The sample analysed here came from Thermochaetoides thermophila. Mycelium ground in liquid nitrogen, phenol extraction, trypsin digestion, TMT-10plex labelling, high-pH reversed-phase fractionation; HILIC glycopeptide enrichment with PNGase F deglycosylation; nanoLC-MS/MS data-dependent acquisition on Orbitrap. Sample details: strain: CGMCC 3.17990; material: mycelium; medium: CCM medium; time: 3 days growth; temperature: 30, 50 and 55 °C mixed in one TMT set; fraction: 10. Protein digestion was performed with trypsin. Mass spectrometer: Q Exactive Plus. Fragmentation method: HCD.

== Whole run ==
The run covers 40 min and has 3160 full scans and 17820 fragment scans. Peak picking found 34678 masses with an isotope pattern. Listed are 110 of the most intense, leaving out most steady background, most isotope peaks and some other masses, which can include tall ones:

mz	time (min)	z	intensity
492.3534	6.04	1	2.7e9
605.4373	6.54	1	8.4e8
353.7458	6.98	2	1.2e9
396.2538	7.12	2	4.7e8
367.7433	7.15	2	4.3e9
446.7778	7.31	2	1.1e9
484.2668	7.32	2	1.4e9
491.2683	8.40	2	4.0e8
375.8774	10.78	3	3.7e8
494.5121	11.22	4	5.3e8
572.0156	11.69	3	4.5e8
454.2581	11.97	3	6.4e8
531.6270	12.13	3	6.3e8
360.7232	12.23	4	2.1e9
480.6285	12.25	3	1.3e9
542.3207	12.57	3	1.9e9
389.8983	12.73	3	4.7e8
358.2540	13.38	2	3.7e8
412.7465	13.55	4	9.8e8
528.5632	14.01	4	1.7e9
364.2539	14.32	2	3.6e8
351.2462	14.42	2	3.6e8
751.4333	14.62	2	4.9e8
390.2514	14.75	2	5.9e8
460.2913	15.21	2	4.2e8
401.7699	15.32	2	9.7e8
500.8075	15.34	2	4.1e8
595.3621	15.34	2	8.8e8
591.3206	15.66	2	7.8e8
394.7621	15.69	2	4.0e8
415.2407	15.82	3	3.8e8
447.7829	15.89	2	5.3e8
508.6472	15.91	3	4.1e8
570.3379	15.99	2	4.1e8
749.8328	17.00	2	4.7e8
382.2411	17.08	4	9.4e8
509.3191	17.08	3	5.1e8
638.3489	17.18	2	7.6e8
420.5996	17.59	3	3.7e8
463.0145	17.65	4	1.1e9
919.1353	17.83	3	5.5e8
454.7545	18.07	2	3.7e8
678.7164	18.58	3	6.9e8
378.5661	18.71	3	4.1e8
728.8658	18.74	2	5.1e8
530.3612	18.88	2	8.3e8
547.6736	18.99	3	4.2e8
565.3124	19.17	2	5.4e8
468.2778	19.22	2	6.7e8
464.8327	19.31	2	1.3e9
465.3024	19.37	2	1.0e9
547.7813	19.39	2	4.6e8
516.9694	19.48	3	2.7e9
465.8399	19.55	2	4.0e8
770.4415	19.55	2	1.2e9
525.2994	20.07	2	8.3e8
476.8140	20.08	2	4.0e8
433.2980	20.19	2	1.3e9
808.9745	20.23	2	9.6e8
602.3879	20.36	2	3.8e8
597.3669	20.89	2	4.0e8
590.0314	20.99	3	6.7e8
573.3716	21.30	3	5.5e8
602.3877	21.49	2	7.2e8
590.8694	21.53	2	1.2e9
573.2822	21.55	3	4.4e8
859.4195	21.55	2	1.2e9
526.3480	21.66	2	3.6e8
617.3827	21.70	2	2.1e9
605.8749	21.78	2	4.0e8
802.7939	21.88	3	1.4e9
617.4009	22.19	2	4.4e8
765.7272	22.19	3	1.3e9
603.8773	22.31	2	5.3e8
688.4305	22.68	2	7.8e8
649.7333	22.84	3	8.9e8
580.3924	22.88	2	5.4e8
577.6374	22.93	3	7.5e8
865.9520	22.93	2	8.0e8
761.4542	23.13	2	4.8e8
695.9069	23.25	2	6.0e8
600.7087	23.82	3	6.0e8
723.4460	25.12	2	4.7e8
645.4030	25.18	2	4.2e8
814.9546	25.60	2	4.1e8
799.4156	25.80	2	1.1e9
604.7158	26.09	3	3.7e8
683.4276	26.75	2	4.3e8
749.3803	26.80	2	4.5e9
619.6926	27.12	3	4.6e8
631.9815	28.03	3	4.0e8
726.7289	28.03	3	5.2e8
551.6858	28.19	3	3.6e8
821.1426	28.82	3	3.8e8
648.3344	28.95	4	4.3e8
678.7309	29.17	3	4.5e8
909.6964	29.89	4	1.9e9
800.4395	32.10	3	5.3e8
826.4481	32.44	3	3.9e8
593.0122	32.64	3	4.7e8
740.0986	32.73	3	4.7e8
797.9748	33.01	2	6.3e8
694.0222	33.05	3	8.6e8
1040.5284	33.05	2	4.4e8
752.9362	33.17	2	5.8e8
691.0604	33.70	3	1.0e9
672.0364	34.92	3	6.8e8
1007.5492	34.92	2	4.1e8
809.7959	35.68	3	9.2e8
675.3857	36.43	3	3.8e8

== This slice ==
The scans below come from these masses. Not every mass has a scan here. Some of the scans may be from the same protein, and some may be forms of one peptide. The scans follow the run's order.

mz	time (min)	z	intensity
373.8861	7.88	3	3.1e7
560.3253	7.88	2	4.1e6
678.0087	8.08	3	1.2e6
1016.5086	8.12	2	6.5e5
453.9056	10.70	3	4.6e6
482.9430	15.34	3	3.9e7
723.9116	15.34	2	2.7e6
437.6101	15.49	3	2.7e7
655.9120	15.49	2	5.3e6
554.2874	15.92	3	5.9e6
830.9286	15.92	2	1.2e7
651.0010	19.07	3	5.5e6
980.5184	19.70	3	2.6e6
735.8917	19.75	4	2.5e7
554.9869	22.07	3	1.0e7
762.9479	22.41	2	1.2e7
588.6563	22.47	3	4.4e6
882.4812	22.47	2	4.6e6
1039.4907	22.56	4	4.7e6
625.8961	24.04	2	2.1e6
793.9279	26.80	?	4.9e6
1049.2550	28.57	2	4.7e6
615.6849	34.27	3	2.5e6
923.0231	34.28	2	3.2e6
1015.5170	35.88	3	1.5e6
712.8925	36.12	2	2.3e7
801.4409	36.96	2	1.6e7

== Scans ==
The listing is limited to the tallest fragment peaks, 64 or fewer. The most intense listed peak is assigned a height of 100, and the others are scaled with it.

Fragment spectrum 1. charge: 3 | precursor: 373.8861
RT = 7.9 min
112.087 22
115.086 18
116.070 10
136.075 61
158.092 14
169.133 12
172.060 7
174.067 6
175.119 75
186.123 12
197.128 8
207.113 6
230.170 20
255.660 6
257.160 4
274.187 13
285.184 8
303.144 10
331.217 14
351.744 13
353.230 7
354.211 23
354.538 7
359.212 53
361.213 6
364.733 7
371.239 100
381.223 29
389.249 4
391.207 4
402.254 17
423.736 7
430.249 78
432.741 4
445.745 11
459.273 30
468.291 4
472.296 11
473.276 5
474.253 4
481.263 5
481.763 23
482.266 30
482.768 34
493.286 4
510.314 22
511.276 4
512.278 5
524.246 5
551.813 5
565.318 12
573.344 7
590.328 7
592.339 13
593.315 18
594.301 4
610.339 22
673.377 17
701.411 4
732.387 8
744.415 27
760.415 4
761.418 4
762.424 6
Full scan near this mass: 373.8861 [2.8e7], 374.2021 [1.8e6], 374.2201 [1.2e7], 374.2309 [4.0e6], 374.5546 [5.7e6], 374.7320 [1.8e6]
Hits:
1. (tmt)-EAYRPVR, probability 0.99
From: Putative cell division control protein (CTHT_0027280, G0S6Y2, Chaetomium thermophilum)
Peak identities: Imm-R-NH3 at 112.087, Imm-Y at 136.075, y1-NH3 at 158.092, internal PV-CO at 169.133, y1 at 175.119, y3 2+ at 186.123, internal PV at 197.128, intact tag at 230.170, y4-NH3 2+ at 255.660, y2-NH3 at 257.160, y2 at 274.187, a1 at 331.217, y3-H2O at 353.230, y3-NH3 at 354.211, b1 at 359.212, y3 at 371.239, y6 2+ at 381.223, internal AYR at 391.207, a2 at 402.254, b5 2+ at 423.736, b2 at 430.249, y4-NH3 at 510.314, a3 at 565.318, b3 at 593.315, y5-NH3 at 673.377, b4-NH3 at 732.387, y6-NH3 at 744.415

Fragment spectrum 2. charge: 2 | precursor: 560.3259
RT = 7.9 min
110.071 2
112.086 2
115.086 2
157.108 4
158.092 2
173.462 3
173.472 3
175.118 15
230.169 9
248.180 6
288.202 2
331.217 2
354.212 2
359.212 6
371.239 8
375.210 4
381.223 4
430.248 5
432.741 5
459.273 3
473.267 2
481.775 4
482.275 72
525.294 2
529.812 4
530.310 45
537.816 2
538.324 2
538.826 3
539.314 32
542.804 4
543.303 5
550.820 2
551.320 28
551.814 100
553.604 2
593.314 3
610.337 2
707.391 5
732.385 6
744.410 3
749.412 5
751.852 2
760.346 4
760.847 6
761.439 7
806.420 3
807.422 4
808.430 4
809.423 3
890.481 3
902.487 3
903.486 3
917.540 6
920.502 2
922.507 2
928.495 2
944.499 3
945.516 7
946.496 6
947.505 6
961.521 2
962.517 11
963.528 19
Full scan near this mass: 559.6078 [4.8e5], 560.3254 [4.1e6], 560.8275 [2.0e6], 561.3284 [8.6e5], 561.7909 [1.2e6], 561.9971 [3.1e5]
The same neutral mass as scan 1, in a different charge state and at about the same time. Shared peaks include scan 1's b1, b2, b3, y1, y3 and y6 2+.
Hits:
1. (tmt)-EAYRPVR, probability 0.90
From: Putative cell division control protein (CTHT_0027280, G0S6Y2, Chaetomium thermophilum)
Peak identities: Imm-R-NH3 at 112.086, y1-H2O at 157.108, y1-NH3 at 158.092, y1 at 175.118, intact tag at 230.169, a1 at 331.217, y3-NH3 at 354.212, b1 at 359.212, y3 at 371.239, b4 2+ at 375.210, y6 2+ at 381.223, b2 at 430.248, b6 2+ at 473.267, parent-H2O 2+ at 551.320, parent-NH3 2+ at 551.814, b3 at 593.314, b4-NH3 at 732.385, y6-NH3 at 744.410, b4 at 749.412, y6 at 761.439

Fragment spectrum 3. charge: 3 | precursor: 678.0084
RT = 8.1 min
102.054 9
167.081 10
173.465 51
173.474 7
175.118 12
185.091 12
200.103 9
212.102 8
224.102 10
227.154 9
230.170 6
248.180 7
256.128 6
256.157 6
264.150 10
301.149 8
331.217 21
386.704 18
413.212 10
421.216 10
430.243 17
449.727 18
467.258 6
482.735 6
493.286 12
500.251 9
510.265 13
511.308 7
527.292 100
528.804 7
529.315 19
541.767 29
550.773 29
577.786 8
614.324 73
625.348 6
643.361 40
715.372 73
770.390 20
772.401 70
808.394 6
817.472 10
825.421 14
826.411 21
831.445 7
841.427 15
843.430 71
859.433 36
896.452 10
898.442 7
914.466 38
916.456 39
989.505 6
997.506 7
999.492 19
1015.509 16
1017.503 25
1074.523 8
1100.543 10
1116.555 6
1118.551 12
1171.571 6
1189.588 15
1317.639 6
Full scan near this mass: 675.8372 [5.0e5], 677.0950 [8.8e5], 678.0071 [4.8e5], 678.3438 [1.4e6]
Hits:
1. (tmt)-TPTNESGTTAQTSPPASR, probability 0.99
From: non-specific serine/threonine protein kinase (CTHT_0025530, G0S601, Chaetomium thermophilum)
Peak identities: Imm-E at 102.054, internal SP-H2O at 167.081, y1 at 175.118, internal SP at 185.091, internal AQ at 200.103, intact tag at 230.170, internal PAS at 256.128, y5 2+ at 264.150, internal TAQ at 301.149, b1 at 331.217, y4-NH3 at 413.212, y4 at 430.243, y5-NH3 at 510.265, b3-H2O at 511.308, y5 at 527.292, b3 at 529.315, y6 at 614.324, b4-H2O at 625.348, b4 at 643.361, y7 at 715.372, b5 at 772.401, y8-H2O at 825.421, y8-NH3 at 826.411, a6 at 831.445, b6-H2O at 841.427, y8 at 843.430, b6 at 859.433, y9-H2O at 896.452, b7-H2O at 898.442, y9 at 914.466, b7 at 916.456, a8 at 989.505, y10-H2O at 997.506, b8-H2O at 999.492, y10 at 1015.509, b8 at 1017.503, b9-H2O at 1100.543, y11 at 1116.555, b9 at 1118.551, b10-H2O at 1171.571, b10 at 1189.588, b11 at 1317.639

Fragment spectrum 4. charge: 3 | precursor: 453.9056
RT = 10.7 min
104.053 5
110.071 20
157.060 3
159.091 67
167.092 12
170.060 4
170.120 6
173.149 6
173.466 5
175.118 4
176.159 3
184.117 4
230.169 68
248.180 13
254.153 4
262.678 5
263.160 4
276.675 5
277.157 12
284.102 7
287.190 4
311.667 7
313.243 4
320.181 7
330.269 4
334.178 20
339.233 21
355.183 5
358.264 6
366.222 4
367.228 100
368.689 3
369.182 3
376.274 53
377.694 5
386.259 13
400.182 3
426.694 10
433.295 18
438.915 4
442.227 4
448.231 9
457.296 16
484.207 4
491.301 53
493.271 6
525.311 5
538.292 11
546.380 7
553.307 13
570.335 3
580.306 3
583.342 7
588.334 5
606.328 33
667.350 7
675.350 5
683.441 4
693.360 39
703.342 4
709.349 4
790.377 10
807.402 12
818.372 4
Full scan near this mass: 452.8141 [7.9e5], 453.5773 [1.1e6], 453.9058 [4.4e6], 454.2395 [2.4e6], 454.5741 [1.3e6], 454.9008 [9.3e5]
Hits:
1. (tmt)-HWNSDDK(tmt), probability 0.99
From: GH16 domain-containing protein (CTHT_0023010, G0S4P0, Chaetomium thermophilum)
Peak identities: Imm-H at 110.071, Imm-W at 159.091, b1 2+ at 184.117, intact tag at 230.169, b2 2+ at 277.157, b3 2+ at 334.178, a1 at 339.233, y1-H2O at 358.264, b1 at 367.228, b4-H2O 2+ at 368.689, b4-NH3 2+ at 369.182, y1 at 376.274, b4 2+ at 377.694, b5-NH3 2+ at 426.694, parent-NH3 3+ at 448.231, b6-NH3 2+ at 484.207, y2 at 491.301, a2 at 525.311, b2 at 553.307, y3 at 606.328, b3 at 667.350, y4-H2O at 675.350, y4 at 693.360, y5-NH3 at 790.377, y5 at 807.402

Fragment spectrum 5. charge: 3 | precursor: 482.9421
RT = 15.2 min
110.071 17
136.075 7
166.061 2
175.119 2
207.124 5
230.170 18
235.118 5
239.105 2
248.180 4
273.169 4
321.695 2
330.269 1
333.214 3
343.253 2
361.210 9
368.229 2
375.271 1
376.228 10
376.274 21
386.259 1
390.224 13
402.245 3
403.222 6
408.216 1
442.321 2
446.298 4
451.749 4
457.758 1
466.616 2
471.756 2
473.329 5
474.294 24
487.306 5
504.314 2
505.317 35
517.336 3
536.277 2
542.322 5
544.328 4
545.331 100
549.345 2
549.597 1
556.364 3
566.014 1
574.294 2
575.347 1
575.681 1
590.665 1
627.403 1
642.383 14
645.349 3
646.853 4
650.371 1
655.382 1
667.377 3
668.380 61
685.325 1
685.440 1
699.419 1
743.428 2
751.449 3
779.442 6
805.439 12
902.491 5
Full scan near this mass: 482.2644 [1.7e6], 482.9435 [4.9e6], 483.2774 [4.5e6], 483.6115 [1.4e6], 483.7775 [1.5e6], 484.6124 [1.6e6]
Hits:
1. (tmt)-MIAPHYEK(tmt), probability 0.99
From: Thioredoxin domain-containing protein (CTHT_0072080, G0SFT6, Chaetomium thermophilum)
Peak identities: Imm-H at 110.071, Imm-Y at 136.075, internal PH-CO at 207.124, intact tag at 230.170, internal PH at 235.118, a1 at 333.214, b1 at 361.210, y1 at 376.274, b5 2+ at 390.224, y4 2+ at 403.222, a2 at 446.298, y5 2+ at 451.749, b6 2+ at 471.756, b2 at 474.294, y2-H2O at 487.306, y2 at 505.317, a3 at 517.336, b7 2+ at 536.277, b3 at 545.331, b4 at 642.383, y3-H2O at 650.371, y3 at 668.380, a5 at 751.449, b5 at 779.442, y4 at 805.439, y5 at 902.491

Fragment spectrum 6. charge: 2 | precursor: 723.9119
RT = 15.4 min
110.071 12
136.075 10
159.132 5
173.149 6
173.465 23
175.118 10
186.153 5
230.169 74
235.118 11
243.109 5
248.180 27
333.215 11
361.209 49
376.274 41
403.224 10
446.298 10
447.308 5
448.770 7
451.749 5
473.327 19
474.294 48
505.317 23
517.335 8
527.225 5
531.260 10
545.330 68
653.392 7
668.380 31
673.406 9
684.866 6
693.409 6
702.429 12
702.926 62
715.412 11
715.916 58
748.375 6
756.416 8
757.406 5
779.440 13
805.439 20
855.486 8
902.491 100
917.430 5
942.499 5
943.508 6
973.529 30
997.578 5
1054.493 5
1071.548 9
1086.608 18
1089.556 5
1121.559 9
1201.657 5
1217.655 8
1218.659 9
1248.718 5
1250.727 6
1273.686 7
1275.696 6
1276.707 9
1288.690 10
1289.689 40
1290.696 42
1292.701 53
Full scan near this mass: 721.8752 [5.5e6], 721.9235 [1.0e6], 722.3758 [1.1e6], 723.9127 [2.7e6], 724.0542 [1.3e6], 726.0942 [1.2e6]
The same neutral mass as scan 5, in a different charge state and at about the same time. Shared peaks include that scan's b5, y1, y2, y3, y4, y4 2+, y5 and y5 2+.
Hits:
1. (tmt)-MIAPHYEK(tmt), probability 0.99
From: Thioredoxin domain-containing protein (CTHT_0072080, G0SFT6, Chaetomium thermophilum)
Peak identities: Imm-H at 110.071, Imm-Y at 136.075, intact tag at 230.169, internal PH at 235.118, a1 at 333.215, b1 at 361.209, y1 at 376.274, y4 2+ at 403.224, a2 at 446.298, y5 2+ at 451.749, b2 at 474.294, y2 at 505.317, a3 at 517.335, internal PHYE at 527.225, b3 at 545.330, y3 at 668.380, b5 at 779.440, y4 at 805.439, y5 at 902.491, b6 at 942.499, b6 iso1 at 943.508, y6 at 973.529, b7 at 1071.548, y7 at 1086.608

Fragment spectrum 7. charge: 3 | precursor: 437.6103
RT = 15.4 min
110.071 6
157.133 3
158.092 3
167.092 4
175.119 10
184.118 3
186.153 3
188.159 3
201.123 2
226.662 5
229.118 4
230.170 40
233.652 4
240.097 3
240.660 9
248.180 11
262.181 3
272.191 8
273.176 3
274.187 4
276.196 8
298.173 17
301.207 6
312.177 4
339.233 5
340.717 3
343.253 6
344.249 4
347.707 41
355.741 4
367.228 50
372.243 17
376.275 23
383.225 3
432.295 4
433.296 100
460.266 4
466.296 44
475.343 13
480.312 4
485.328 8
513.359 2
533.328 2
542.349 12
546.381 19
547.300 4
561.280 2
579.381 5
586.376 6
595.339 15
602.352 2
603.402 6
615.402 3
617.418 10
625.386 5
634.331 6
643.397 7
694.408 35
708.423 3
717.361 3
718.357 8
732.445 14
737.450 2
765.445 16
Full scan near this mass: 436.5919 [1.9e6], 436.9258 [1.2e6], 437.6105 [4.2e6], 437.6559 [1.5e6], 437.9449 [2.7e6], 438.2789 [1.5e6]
Hits:
1. (tmt)-HVIDAIGK(tmt), probability 0.99
From: RRM domain-containing protein (CTHT_0013150, G0S1C9, Chaetomium thermophilum)
Peak identities: Imm-H at 110.071, b1 2+ at 184.118, internal ID-CO at 201.123, internal ID at 229.118, intact tag at 230.170, b2 2+ at 233.652, a1 at 339.233, b4 2+ at 347.707, b1 at 367.228, y1 at 376.275, b5 2+ at 383.225, y2 at 433.296, b2 at 466.296, y3 at 546.381, b3 at 579.381, y4 at 617.418, b4 at 694.408, y5 at 732.445, a5 at 737.450, b5 at 765.445

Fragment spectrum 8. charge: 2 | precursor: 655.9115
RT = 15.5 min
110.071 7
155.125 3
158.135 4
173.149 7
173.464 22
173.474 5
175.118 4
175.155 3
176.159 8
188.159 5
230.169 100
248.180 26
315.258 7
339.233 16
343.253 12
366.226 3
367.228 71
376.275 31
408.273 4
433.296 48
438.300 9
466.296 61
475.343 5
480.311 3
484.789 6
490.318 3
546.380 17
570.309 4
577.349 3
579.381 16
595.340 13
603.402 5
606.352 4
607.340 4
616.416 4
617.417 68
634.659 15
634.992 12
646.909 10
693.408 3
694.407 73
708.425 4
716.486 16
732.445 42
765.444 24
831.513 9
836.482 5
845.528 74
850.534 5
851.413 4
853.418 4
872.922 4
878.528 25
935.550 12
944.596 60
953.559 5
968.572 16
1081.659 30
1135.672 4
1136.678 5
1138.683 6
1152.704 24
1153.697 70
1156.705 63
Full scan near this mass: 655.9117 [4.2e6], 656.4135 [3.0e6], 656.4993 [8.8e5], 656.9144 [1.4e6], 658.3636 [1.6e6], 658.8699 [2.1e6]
Same neutral mass as scan 7, at another charge and at about the same time. The peaks in common include that scan's b3, b4, b5, y1, y2, y3, y4 and y5.
Hits:
1. (tmt)-HVIDAIGK(tmt), probability 0.99
From: RRM domain-containing protein (CTHT_0013150, G0S1C9, Chaetomium thermophilum)
Peak identities: Imm-H at 110.071, intact tag at 230.169, a1 at 339.233, b1 at 367.228, y1 at 376.275, y2 at 433.296, a2 at 438.300, b2 at 466.296, y3 at 546.380, b3 at 579.381, y4 at 617.417, parent-H2O 2+ at 646.909, b4 at 694.407, y5 at 732.445, b5 at 765.444, y6 at 845.528, a6 at 850.534, b6 at 878.528, b7 at 935.550, y7 at 944.596

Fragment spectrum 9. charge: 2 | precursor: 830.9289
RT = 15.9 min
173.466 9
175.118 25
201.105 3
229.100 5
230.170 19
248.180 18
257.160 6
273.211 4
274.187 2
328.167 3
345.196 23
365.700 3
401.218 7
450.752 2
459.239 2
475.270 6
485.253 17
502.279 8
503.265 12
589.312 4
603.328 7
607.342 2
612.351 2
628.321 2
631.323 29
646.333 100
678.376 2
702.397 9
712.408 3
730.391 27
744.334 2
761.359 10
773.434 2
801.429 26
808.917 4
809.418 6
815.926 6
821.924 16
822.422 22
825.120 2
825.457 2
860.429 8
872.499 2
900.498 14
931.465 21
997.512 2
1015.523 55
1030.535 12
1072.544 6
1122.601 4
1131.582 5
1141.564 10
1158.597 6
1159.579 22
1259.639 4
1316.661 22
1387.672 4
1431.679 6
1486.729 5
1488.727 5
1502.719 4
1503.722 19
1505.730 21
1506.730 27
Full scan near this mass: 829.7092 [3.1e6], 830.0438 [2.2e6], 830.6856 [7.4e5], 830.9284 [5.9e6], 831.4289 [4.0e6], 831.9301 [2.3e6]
Hits:
1. (tmt)-DGTQVAVN(deam)GSPMVR, probability 0.99
From: Thioredoxin domain-containing protein (CTHT_0072080, G0SFT6, Chaetomium thermophilum)
Peak identities: y1 at 175.118, internal PM-CO at 201.105, internal PM at 229.100, intact tag at 230.170, y2-NH3 at 257.160, y2 at 274.187, internal PMV at 328.167, b1 at 345.196, a3 at 475.270, b3-H2O at 485.253, y4 at 502.279, b3 at 503.265, y5 at 589.312, a4 at 603.328, y6-H2O at 628.321, b4 at 631.323, y6 at 646.333, a5 at 702.397, b5 at 730.391, y7-NH3 at 744.334, y7 at 761.359, a6 at 773.434, b6 at 801.429, parent-H2O 2+ at 821.924, parent-NH3 2+ at 822.422, y8 at 860.429, a7 at 872.499, b7 at 900.498, y9 at 931.465, b8-H2O at 997.512, b8 at 1015.523, y10 at 1030.535, b9 at 1072.544, a10 at 1131.582, b10-H2O at 1141.564, y11 at 1158.597, b10 at 1159.579, y12 at 1259.639, y13 at 1316.661, b12 at 1387.672, b13 at 1486.729

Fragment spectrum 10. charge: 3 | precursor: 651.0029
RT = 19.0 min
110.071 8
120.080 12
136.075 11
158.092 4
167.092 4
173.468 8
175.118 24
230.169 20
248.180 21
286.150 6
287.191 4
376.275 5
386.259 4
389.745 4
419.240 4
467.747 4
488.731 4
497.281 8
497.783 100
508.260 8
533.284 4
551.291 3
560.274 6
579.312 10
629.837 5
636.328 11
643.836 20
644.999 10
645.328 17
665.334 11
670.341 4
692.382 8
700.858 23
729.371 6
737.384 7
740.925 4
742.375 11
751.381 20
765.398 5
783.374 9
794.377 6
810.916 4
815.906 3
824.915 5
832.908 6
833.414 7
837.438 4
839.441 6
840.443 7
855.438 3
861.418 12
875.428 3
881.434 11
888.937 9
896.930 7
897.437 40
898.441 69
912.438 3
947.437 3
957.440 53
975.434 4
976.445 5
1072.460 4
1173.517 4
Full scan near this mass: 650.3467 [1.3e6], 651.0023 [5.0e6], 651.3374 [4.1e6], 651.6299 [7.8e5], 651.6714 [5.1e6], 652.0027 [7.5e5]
Hits:
1. (tmt)-YN(deam)AIYTNPNHNPFR, probability 0.30
2. none of these, probability 0.70
From: RRM domain-containing protein (CTHT_0013150, G0S1C9, Chaetomium thermophilum), if the peptide is right
Peak identities: Imm-H at 110.071, Imm-F at 120.080, Imm-Y at 136.075, y1-NH3 at 158.092, y1 at 175.118, intact tag at 230.169, y3 at 419.240, b2 at 508.260, y4 at 533.284, y5 at 670.341, b4 at 692.382, b5-H2O at 837.438, b5 at 855.438, y7 at 881.434, b13 2+ at 888.937

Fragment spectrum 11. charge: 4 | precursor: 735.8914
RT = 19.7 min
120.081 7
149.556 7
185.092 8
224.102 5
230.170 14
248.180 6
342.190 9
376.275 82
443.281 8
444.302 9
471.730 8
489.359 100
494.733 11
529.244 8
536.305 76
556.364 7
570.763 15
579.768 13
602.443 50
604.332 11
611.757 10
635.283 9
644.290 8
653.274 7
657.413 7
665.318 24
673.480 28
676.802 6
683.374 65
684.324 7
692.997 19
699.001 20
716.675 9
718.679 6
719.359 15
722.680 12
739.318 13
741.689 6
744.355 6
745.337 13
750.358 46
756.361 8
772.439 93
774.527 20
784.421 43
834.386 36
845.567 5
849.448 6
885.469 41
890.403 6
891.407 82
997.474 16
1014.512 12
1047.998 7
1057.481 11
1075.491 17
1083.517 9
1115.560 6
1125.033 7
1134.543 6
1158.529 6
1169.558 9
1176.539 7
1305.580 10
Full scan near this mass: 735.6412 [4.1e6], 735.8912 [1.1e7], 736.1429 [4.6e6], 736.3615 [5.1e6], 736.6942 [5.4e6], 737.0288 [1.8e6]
Hits:
1. (tmt)-VNLTDPSGAEHREENDTATAILK(tmt) isolated at M+1, probability 0.99
From: Putative cell division control protein (CTHT_0027280, G0S6Y2, Chaetomium thermophilum)
Peak identities: internal PS at 185.092, intact tag at 230.170, y1 at 376.275, b2 at 443.281, y2 at 489.359, b3 at 556.364, y3 at 602.443, b4 at 657.413, b16 3+ at 665.318, y4 at 673.480, b17 3+ at 699.001, b18 3+ at 722.680, b19 3+ at 756.361, b5 at 772.439, y5 at 774.527, y6 at 845.567, b16 2+ at 997.474, b17 2+ at 1047.998, b18 2+ at 1083.517, b19-H2O 2+ at 1125.033, b20 2+ at 1169.558

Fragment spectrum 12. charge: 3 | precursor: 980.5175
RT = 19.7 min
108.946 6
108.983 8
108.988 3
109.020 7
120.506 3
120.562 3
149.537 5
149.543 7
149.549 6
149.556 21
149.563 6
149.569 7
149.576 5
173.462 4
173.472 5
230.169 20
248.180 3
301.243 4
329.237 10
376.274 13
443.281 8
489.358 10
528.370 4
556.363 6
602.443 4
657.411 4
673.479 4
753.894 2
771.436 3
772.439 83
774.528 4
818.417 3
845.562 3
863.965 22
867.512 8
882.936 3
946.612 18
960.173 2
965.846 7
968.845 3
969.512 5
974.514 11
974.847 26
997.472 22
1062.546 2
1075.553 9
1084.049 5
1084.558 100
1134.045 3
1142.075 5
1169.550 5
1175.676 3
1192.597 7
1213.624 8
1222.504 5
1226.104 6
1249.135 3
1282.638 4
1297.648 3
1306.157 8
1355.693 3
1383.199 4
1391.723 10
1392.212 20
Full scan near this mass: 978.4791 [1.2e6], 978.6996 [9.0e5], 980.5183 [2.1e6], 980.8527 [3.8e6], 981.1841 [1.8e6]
Hits:
1. (tmt)-VNLTDPSGAEHREENDTATAILK(tmt), probability 0.99
From: Putative cell division control protein (CTHT_0027280, G0S6Y2, Chaetomium thermophilum)
Peak identities: intact tag at 230.169, a1 at 301.243, b1 at 329.237, y1 at 376.274, b2 at 443.281, y2 at 489.358, a3 at 528.370, b3 at 556.363, y3 at 602.443, b4 at 657.411, y4 at 673.479, b12 2+ at 753.894, b5 at 772.439, y5 at 774.528, b13 2+ at 818.417, y6 at 845.562, y13 2+ at 863.965, b14 2+ at 882.936, y7 at 946.612, parent-H2O 3+ at 974.514, parent-NH3 3+ at 974.847, b16 2+ at 997.472, y18-H2O 2+ at 1075.553, y18 2+ at 1084.558, b19 2+ at 1134.045, y19 2+ at 1142.075, b20 2+ at 1169.550, y9 at 1175.676, y20 2+ at 1192.597, b10 at 1213.624, b21 2+ at 1226.104, y21 2+ at 1249.135, b22 2+ at 1282.638, y22-NH3 2+ at 1297.648, y22 2+ at 1306.157

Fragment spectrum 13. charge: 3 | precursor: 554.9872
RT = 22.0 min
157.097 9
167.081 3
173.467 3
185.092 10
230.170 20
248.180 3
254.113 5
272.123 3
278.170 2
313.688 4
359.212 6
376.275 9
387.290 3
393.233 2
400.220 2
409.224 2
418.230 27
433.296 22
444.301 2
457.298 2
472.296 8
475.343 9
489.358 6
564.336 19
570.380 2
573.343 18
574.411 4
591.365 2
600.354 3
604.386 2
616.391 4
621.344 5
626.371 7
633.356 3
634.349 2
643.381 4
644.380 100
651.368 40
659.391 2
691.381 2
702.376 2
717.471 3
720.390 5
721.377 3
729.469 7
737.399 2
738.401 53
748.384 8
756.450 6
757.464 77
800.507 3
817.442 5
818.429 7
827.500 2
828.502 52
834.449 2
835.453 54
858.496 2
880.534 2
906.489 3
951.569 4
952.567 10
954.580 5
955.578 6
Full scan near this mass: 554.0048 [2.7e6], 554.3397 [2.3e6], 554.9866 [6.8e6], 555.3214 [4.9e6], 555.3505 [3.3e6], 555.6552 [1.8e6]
Hits: no peptide assigned

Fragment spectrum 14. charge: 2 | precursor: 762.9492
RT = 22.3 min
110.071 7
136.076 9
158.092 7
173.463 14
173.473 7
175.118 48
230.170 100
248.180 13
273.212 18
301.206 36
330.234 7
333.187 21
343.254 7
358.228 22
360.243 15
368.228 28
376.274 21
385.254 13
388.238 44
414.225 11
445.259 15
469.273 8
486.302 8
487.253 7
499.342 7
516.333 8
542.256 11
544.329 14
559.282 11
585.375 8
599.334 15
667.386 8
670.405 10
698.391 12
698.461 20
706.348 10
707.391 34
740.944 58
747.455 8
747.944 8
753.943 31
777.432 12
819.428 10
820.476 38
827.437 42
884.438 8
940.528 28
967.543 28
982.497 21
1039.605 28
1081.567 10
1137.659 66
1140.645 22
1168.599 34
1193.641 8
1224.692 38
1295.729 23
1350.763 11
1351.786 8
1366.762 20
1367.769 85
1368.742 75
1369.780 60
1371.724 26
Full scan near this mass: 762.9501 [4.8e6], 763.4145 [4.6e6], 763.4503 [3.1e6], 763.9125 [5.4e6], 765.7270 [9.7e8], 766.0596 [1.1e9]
Hits:
1. (tmt)-ASPNVELVTPLR, probability 0.99
From: Importin N-terminal domain-containing protein (CTHT_0022490, G0S4E1, Chaetomium thermophilum)
Peak identities: y1-NH3 at 158.092, y1 at 175.118, intact tag at 230.170, a1 at 273.212, b1 at 301.206, a2 at 360.243, y3-NH3 at 368.228, y3 at 385.254, b2 at 388.238, y4-NH3 at 469.273, y4 at 486.302, y5 at 585.375, b4 at 599.334, y6 at 698.461, parent-H2O 2+ at 753.943, b6 at 827.437, b7 at 940.528, b8 at 1039.605, y10 at 1137.659, b9 at 1140.645, y11 at 1224.692

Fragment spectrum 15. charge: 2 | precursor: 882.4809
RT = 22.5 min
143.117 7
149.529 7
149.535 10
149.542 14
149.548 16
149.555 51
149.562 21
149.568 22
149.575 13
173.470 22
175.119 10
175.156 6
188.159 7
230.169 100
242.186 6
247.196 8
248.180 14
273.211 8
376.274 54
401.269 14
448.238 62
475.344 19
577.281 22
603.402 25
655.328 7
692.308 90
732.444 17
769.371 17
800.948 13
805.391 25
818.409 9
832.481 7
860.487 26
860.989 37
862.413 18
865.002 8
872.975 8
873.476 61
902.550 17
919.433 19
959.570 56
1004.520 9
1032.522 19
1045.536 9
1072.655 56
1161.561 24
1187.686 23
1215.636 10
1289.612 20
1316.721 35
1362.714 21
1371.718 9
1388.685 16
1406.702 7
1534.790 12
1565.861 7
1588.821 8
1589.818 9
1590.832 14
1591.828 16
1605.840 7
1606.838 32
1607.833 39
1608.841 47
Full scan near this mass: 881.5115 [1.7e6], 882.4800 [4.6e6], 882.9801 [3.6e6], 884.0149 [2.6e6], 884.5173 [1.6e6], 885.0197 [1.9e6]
Hits:
1. (tmt)-W(diox)EDIGGLEQVK(tmt), probability 0.90
From: Putative cell division control protein (CTHT_0027280, G0S6Y2, Chaetomium thermophilum)
Peak identities: intact tag at 230.169, y1 at 376.274, b1 at 448.238, y2 at 475.344, b2 at 577.281, y3 at 603.402, b3 at 692.308, y4 at 732.444, b4 at 805.391, b5 at 862.413, parent-H2O 2+ at 873.476, y6 at 902.550, b6 at 919.433, y7 at 959.570, a7 at 1004.520, b7 at 1032.522, y8 at 1072.655, b8 at 1161.561, y9 at 1187.686, b9 at 1289.612, y10 at 1316.721, b10 at 1388.685

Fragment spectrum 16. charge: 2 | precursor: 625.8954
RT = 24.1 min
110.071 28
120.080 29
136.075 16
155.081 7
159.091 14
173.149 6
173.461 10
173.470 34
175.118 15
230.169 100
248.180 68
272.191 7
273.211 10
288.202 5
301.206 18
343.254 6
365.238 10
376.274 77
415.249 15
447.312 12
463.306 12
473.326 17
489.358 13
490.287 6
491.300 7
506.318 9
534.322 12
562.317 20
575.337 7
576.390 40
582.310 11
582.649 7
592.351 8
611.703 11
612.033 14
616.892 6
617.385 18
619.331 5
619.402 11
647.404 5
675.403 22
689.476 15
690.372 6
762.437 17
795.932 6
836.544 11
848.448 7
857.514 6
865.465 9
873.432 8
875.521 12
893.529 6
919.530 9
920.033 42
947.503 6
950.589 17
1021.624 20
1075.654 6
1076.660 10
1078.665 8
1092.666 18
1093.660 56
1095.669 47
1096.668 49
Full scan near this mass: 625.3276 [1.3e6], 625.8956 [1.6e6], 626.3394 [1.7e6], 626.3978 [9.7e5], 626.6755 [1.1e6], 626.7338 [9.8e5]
Hits:
1. (tmt)-ANFISLK(tmt), probability 0.85
2. (tmt)-ANFISIK(tmt), probability 0.10
From: Importin N-terminal domain-containing protein (CTHT_0022490, G0S4E1, Chaetomium thermophilum)
Peak identities for the first candidate: Imm-F at 120.080, intact tag at 230.169, a1 at 273.211, b1 at 301.206, y1 at 376.274, b2 at 415.249, y2 at 489.358, a3 at 534.322, b3 at 562.317, y3 at 576.390, parent-H2O 2+ at 616.892, parent-NH3 2+ at 617.385, a4 at 647.404, b4 at 675.403, y4 at 689.476, b5 at 762.437, y5 at 836.544, b6-H2O at 857.514, b6 at 875.521, y6 at 950.589

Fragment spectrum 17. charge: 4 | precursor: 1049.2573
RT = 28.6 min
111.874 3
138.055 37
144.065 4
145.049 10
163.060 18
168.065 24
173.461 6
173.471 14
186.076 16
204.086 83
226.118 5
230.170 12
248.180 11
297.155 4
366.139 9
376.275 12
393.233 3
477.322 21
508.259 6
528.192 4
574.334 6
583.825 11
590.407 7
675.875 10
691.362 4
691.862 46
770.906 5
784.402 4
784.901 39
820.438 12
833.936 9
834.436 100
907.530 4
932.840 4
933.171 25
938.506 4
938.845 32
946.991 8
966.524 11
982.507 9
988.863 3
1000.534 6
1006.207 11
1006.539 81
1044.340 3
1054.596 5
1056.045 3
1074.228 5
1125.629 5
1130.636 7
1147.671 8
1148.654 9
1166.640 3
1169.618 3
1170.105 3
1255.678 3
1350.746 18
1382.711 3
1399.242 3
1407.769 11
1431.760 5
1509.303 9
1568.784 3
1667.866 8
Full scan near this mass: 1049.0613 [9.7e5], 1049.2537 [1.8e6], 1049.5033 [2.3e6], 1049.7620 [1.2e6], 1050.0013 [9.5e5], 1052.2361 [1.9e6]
Hits:
1. (tmt)-YDVSK(tmt)DTDWVPQAFN(HexNAc2Hex6)LTK(tmt) isolated at M+1, probability 0.90
From: GH16 domain-containing protein (CTHT_0023010, G0S4P0, Chaetomium thermophilum)
Peak identities: HexNAc fragment oxonium at 138.055, HexNAc fragment oxonium at 144.065, HexNAc-2H2O oxonium at 168.065, HexNAc-H2O oxonium at 186.076, HexNAc oxonium at 204.086, internal PQ at 226.118, intact tag at 230.170, internal PQA at 297.155, HexHexNAc oxonium at 366.139, y1 at 376.275, b1 at 393.233, y2 at 477.322, b2 at 508.259, Hex2HexNAc oxonium at 528.192, y8 2+ at 574.334, b6 2+ at 583.825, y3 at 590.407, b8 2+ at 691.862, b9 2+ at 784.901, b10 2+ at 834.436, Y0 3+ at 938.845, b12 2+ at 946.991, b13 2+ at 982.507, Y1 3+ at 1006.539, b14 2+ at 1056.045, Y2 3+ at 1074.228, y8-NH3 at 1130.636, y8 at 1147.671, b6 at 1166.640, b8 at 1382.711, Y0 2+ at 1407.769, Y1 2+ at 1509.303, b9 at 1568.784, b10 at 1667.866

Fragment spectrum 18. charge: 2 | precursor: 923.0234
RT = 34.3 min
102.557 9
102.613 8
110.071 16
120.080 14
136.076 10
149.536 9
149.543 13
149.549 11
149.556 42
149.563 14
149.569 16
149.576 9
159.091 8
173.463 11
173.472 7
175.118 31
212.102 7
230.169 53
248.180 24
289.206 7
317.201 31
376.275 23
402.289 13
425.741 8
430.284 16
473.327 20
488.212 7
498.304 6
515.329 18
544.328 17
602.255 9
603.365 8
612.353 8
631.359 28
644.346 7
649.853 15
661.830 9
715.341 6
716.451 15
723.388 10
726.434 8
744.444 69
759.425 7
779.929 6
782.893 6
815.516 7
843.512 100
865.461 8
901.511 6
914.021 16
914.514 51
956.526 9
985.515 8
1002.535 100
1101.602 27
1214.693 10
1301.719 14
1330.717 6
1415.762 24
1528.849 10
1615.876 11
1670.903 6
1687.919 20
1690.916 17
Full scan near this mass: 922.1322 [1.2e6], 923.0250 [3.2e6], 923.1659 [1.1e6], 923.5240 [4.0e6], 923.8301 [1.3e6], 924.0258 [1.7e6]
Hits:
1. (tmt)-SINSLVPNFENLLR, probability 0.99
From: non-specific serine/threonine protein kinase (CTHT_0025530, G0S601, Chaetomium thermophilum)
Peak identities: Imm-F at 120.080, y1 at 175.118, internal PN at 212.102, intact tag at 230.169, a1 at 289.206, b1 at 317.201, a2 at 402.289, b2 at 430.284, internal PNFE at 488.212, y4-NH3 at 498.304, y4 at 515.329, b3 at 544.328, internal PNFEN at 602.255, a4 at 603.365, b4 at 631.359, internal PNFENL at 715.341, a5 at 716.451, b5-H2O at 726.434, b5 at 744.444, a6 at 815.516, b6 at 843.512, parent-H2O 2+ at 914.021, parent-NH3 2+ at 914.514, y8-NH3 at 985.515, y8 at 1002.535, y9 at 1101.602, y10 at 1214.693, y11 at 1301.719, b10 at 1330.717, y12 at 1415.762, y13 at 1528.849

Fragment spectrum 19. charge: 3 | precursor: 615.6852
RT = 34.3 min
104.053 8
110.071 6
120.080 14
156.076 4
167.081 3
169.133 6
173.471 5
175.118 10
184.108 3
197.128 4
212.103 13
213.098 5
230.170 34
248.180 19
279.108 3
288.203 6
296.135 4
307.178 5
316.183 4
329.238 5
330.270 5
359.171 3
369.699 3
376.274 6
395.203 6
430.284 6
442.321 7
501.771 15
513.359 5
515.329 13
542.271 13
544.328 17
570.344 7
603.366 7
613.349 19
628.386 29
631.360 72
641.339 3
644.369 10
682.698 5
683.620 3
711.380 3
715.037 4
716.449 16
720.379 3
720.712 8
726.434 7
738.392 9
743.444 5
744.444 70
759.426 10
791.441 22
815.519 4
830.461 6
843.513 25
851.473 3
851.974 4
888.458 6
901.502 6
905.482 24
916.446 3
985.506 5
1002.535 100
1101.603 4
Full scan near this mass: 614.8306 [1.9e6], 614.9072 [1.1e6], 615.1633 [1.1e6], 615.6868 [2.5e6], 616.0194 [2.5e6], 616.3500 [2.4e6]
Same neutral mass as scan 18, in a different charge state and at about the same time. Recurring here: that scan's b3, b4, b5, b6, y1, y4, y8 and y9.
Hits:
1. (tmt)-SINSLVPNFENLLR, probability 0.99
From: non-specific serine/threonine protein kinase (CTHT_0025530, G0S601, Chaetomium thermophilum)
Peak identities: Imm-F at 120.080, internal VP-CO at 169.133, y1 at 175.118, internal PN-CO at 184.108, internal VP at 197.128, internal PN at 212.103, intact tag at 230.170, y2 at 288.203, internal PNF at 359.171, b2 at 430.284, y8 2+ at 501.771, y4 at 515.329, b3 at 544.328, a4 at 603.366, b4-H2O at 613.349, b4 at 631.360, y5 at 644.369, a5 at 716.449, b5-H2O at 726.434, b5 at 744.444, y6 at 791.441, a6 at 815.519, b6 at 843.513, y7-NH3 at 888.458, y7 at 905.482, y8-NH3 at 985.506, y8 at 1002.535, y9 at 1101.603

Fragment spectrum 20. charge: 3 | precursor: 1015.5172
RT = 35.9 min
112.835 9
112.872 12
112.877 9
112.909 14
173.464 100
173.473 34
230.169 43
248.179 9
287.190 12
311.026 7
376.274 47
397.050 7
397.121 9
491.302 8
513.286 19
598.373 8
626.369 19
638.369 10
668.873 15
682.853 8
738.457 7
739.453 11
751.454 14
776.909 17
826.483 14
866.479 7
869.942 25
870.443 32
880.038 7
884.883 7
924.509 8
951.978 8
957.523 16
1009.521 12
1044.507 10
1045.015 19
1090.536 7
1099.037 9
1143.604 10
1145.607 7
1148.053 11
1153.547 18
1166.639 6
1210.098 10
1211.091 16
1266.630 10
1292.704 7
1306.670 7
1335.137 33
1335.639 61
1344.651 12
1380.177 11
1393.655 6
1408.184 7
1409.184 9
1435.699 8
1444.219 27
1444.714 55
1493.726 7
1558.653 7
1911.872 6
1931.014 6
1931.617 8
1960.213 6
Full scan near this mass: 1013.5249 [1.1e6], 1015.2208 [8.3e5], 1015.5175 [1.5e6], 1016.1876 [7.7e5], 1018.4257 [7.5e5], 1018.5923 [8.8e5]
Hits:
1. (tmt)-GPELLSM(ox)WFGESESNIRDIFDK(tmt), probability 0.55
2. (tmt)-GPELLSMW(ox)FGESESNIRDIFDK(tmt), probability 0.40
From: Putative cell division control protein (CTHT_0027280, G0S6Y2, Chaetomium thermophilum)
Peak identities for the first candidate: intact tag at 230.169, b1 at 287.190, y1 at 376.274, y2 at 491.302, b3 at 513.286, a4 at 598.373, b4 at 626.369, y3 at 638.369, y9 2+ at 668.873, b5 at 739.453, y4 at 751.454, y11 2+ at 776.909, b6 at 826.483, y5 at 866.479, y13 2+ at 869.942, y13 2+ iso1 at 870.443, parent-H2O 3+ at 1009.521, y17 2+ at 1153.547, y18 2+ at 1210.098, y19 2+ at 1266.630, b9 at 1306.670, b21 2+ at 1335.137, b21 2+ iso1 at 1335.639

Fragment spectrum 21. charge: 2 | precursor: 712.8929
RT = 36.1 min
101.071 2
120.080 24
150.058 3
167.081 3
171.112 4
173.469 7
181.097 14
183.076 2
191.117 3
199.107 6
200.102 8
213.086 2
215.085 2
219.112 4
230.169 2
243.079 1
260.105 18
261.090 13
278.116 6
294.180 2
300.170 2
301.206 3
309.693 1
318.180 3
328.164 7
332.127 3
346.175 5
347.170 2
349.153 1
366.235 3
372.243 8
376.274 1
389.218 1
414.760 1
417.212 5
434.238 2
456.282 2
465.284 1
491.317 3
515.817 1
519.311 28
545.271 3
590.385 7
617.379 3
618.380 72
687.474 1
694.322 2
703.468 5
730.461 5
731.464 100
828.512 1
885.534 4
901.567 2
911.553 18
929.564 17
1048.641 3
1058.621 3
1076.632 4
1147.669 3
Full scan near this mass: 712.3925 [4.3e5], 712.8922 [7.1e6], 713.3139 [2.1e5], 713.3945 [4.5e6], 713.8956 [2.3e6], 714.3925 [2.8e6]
Hits:
1. (tmt)-AAFVLPTFAQM, probability 0.99
From: Spermidine synthase-like protein (CTHT_0062570, G0SE62, Chaetomium thermophilum)
Peak identities: Imm-Q at 101.071, Imm-F at 120.080, y1 at 150.058, internal PT-CO at 171.112, internal PT-H2O at 181.097, internal AF-CO at 191.117, internal PT at 199.107, internal AQ at 200.102, internal AF at 219.112, intact tag at 230.169, y2-H2O at 260.105, y2-NH3 at 261.090, y2 at 278.116, b1 at 301.206, internal AFV at 318.180, internal PTF-H2O at 328.164, y3-NH3 at 332.127, internal PTF at 346.175, internal FAQ at 347.170, y3 at 349.153, b2 at 372.243, internal PTFA at 417.212, a3 at 491.317, b3 at 519.311, internal PTFAQ at 545.271, a4 at 590.385, b4 at 618.380, y6 at 694.322, a5 at 703.468, b5 at 731.464, b6 at 828.512, a7 at 901.567, b7-H2O at 911.553, b7 at 929.564, a8 at 1048.641, b8-H2O at 1058.621, b8 at 1076.632, b9 at 1147.669

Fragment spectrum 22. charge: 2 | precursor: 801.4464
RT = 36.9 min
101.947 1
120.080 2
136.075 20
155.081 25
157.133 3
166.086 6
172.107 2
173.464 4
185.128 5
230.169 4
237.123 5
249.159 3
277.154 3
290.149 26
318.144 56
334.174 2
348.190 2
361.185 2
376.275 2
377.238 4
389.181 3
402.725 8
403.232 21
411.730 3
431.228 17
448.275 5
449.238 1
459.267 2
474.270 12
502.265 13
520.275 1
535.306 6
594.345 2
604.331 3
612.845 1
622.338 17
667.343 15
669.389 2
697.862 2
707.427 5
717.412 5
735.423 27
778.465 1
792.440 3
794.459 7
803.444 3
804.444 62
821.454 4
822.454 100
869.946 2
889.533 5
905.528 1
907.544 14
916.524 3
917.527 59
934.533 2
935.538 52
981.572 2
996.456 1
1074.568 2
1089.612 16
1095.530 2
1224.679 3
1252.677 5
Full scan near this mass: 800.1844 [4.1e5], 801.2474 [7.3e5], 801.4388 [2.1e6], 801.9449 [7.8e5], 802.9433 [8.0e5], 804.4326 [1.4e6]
Hits:
1. (tmt)-FASSLSIPGYLAF, probability 0.90
From: Thioredoxin domain-containing protein (CTHT_0072080, G0SFT6, Chaetomium thermophilum)
Peak identities: Imm-F at 120.080, Imm-Y at 136.075, internal PG at 155.081, internal LA-CO at 157.133, y1 at 166.086, internal LA at 185.128, intact tag at 230.169, y2 at 237.123, internal YL-CO at 249.159, internal YL at 277.154, internal PGY at 318.144, internal GYL at 334.174, internal YLA at 348.190, b1 at 377.238, internal IPGY at 431.228, b2 at 448.275, internal PGYLA at 502.265, b3 at 535.306, a4 at 594.345, b4-H2O at 604.331, b4 at 622.338, y6 at 667.343, a5 at 707.427, b5-H2O at 717.412, b5 at 735.423, parent-H2O 2+ at 792.440, a6 at 794.459, b6-H2O at 804.444, b6 at 822.454, a7 at 907.544, b7-H2O at 917.527, b7 at 935.538, b9 at 1089.612, a10 at 1224.679, b10 at 1252.677

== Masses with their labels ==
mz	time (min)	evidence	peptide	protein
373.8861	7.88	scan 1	(tmt)-EAYRPVR	Putative cell division control protein (G0S6Y2)
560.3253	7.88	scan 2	(tmt)-EAYRPVR	Putative cell division control protein (G0S6Y2)
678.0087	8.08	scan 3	(tmt)-TPTNESGTTAQTSPPASR	non-specific serine/threonine protein kinase (G0S601)
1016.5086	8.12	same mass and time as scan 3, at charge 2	(tmt)-TPTNESGTTAQTSPPASR	non-specific serine/threonine protein kinase (G0S601)
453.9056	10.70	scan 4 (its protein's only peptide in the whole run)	(tmt)-HWNSDDK(tmt)	GH16 domain-containing protein (G0S4P0) (rests on one peptide)
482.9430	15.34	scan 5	(tmt)-MIAPHYEK(tmt)	Thioredoxin domain-containing protein (G0SFT6)
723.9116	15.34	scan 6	(tmt)-MIAPHYEK(tmt)	Thioredoxin domain-containing protein (G0SFT6)
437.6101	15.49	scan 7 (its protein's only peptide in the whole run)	(tmt)-HVIDAIGK(tmt)	RRM domain-containing protein (G0S1C9) (rests on one peptide)
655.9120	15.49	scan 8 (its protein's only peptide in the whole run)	(tmt)-HVIDAIGK(tmt)	RRM domain-containing protein (G0S1C9) (rests on one peptide)
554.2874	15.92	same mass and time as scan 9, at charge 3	(tmt)-DGTQVAVN(deam)GSPMVR	Thioredoxin domain-containing protein (G0SFT6)
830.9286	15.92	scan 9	(tmt)-DGTQVAVN(deam)GSPMVR	Thioredoxin domain-containing protein (G0SFT6)
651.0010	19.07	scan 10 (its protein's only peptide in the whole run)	(tmt)-YN(deam)AIYTNPNHNPFR (only a guess)	RRM domain-containing protein (G0S1C9), if the peptide is right (rests on one peptide)
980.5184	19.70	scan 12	(tmt)-VNLTDPSGAEHREENDTATAILK(tmt)	Putative cell division control protein (G0S6Y2)
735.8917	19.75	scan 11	(tmt)-VNLTDPSGAEHREENDTATAILK(tmt) isolated at M+1	Putative cell division control protein (G0S6Y2)
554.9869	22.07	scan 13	not assigned	-
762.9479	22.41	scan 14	(tmt)-ASPNVELVTPLR	Importin N-terminal domain-containing protein (G0S4E1)
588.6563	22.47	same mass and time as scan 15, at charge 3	(tmt)-W(diox)EDIGGLEQVK(tmt)	Putative cell division control protein (G0S6Y2)
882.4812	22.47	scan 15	(tmt)-W(diox)EDIGGLEQVK(tmt)	Putative cell division control protein (G0S6Y2)
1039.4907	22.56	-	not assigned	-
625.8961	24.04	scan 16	(tmt)-ANFISLK(tmt)	Importin N-terminal domain-containing protein (G0S4E1)
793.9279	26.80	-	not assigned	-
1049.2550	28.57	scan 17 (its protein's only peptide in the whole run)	(tmt)-YDVSK(tmt)DTDWVPQAFN(HexNAc2Hex6)LTK(tmt) isolated at M+1	GH16 domain-containing protein (G0S4P0) (rests on one peptide)
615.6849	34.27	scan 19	(tmt)-SINSLVPNFENLLR	non-specific serine/threonine protein kinase (G0S601)
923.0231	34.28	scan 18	(tmt)-SINSLVPNFENLLR	non-specific serine/threonine protein kinase (G0S601)
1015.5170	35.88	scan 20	(tmt)-GPELLSM(ox)WFGESESNIRDIFDK(tmt) (site uncertain)	Putative cell division control protein (G0S6Y2)
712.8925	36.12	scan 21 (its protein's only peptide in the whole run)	(tmt)-AAFVLPTFAQM	Spermidine synthase-like protein (G0SE62) (rests on one peptide)
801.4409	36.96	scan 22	(tmt)-FASSLSIPGYLAF	Thioredoxin domain-containing protein (G0SFT6)

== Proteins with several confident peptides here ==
- Scans 1, 2, 11, 12, 15 and 20: 4 peptides of Putative cell division control protein (CTHT_0027280, G0S6Y2, Chaetomium thermophilum). These scans cover residues 12-34, 157-163, 493-503 and 561-582 of its 819 residues.
- Scans 3, 18 and 19: 2 peptides of non-specific serine/threonine protein kinase (CTHT_0025530, G0S601, Chaetomium thermophilum). These scans cover residues 339-356 and 731-744 of its 1260 residues.
- Scans 4 and 17: 2 peptides of GH16 domain-containing protein (CTHT_0023010, G0S4P0, Chaetomium thermophilum). These scans cover residues 104-121 and 161-167 of its 442 residues.
- Scans 5, 6, 9 and 22: 3 peptides of Thioredoxin domain-containing protein (CTHT_0072080, G0SFT6, Chaetomium thermophilum). These scans cover residues 38-58 and 86-99 of its 133 residues.
- Scans 14 and 16: 2 peptides of Importin N-terminal domain-containing protein (CTHT_0022490, G0S4E1, Chaetomium thermophilum). These scans cover residues 246-257 and 895-901 of its 1018 residues.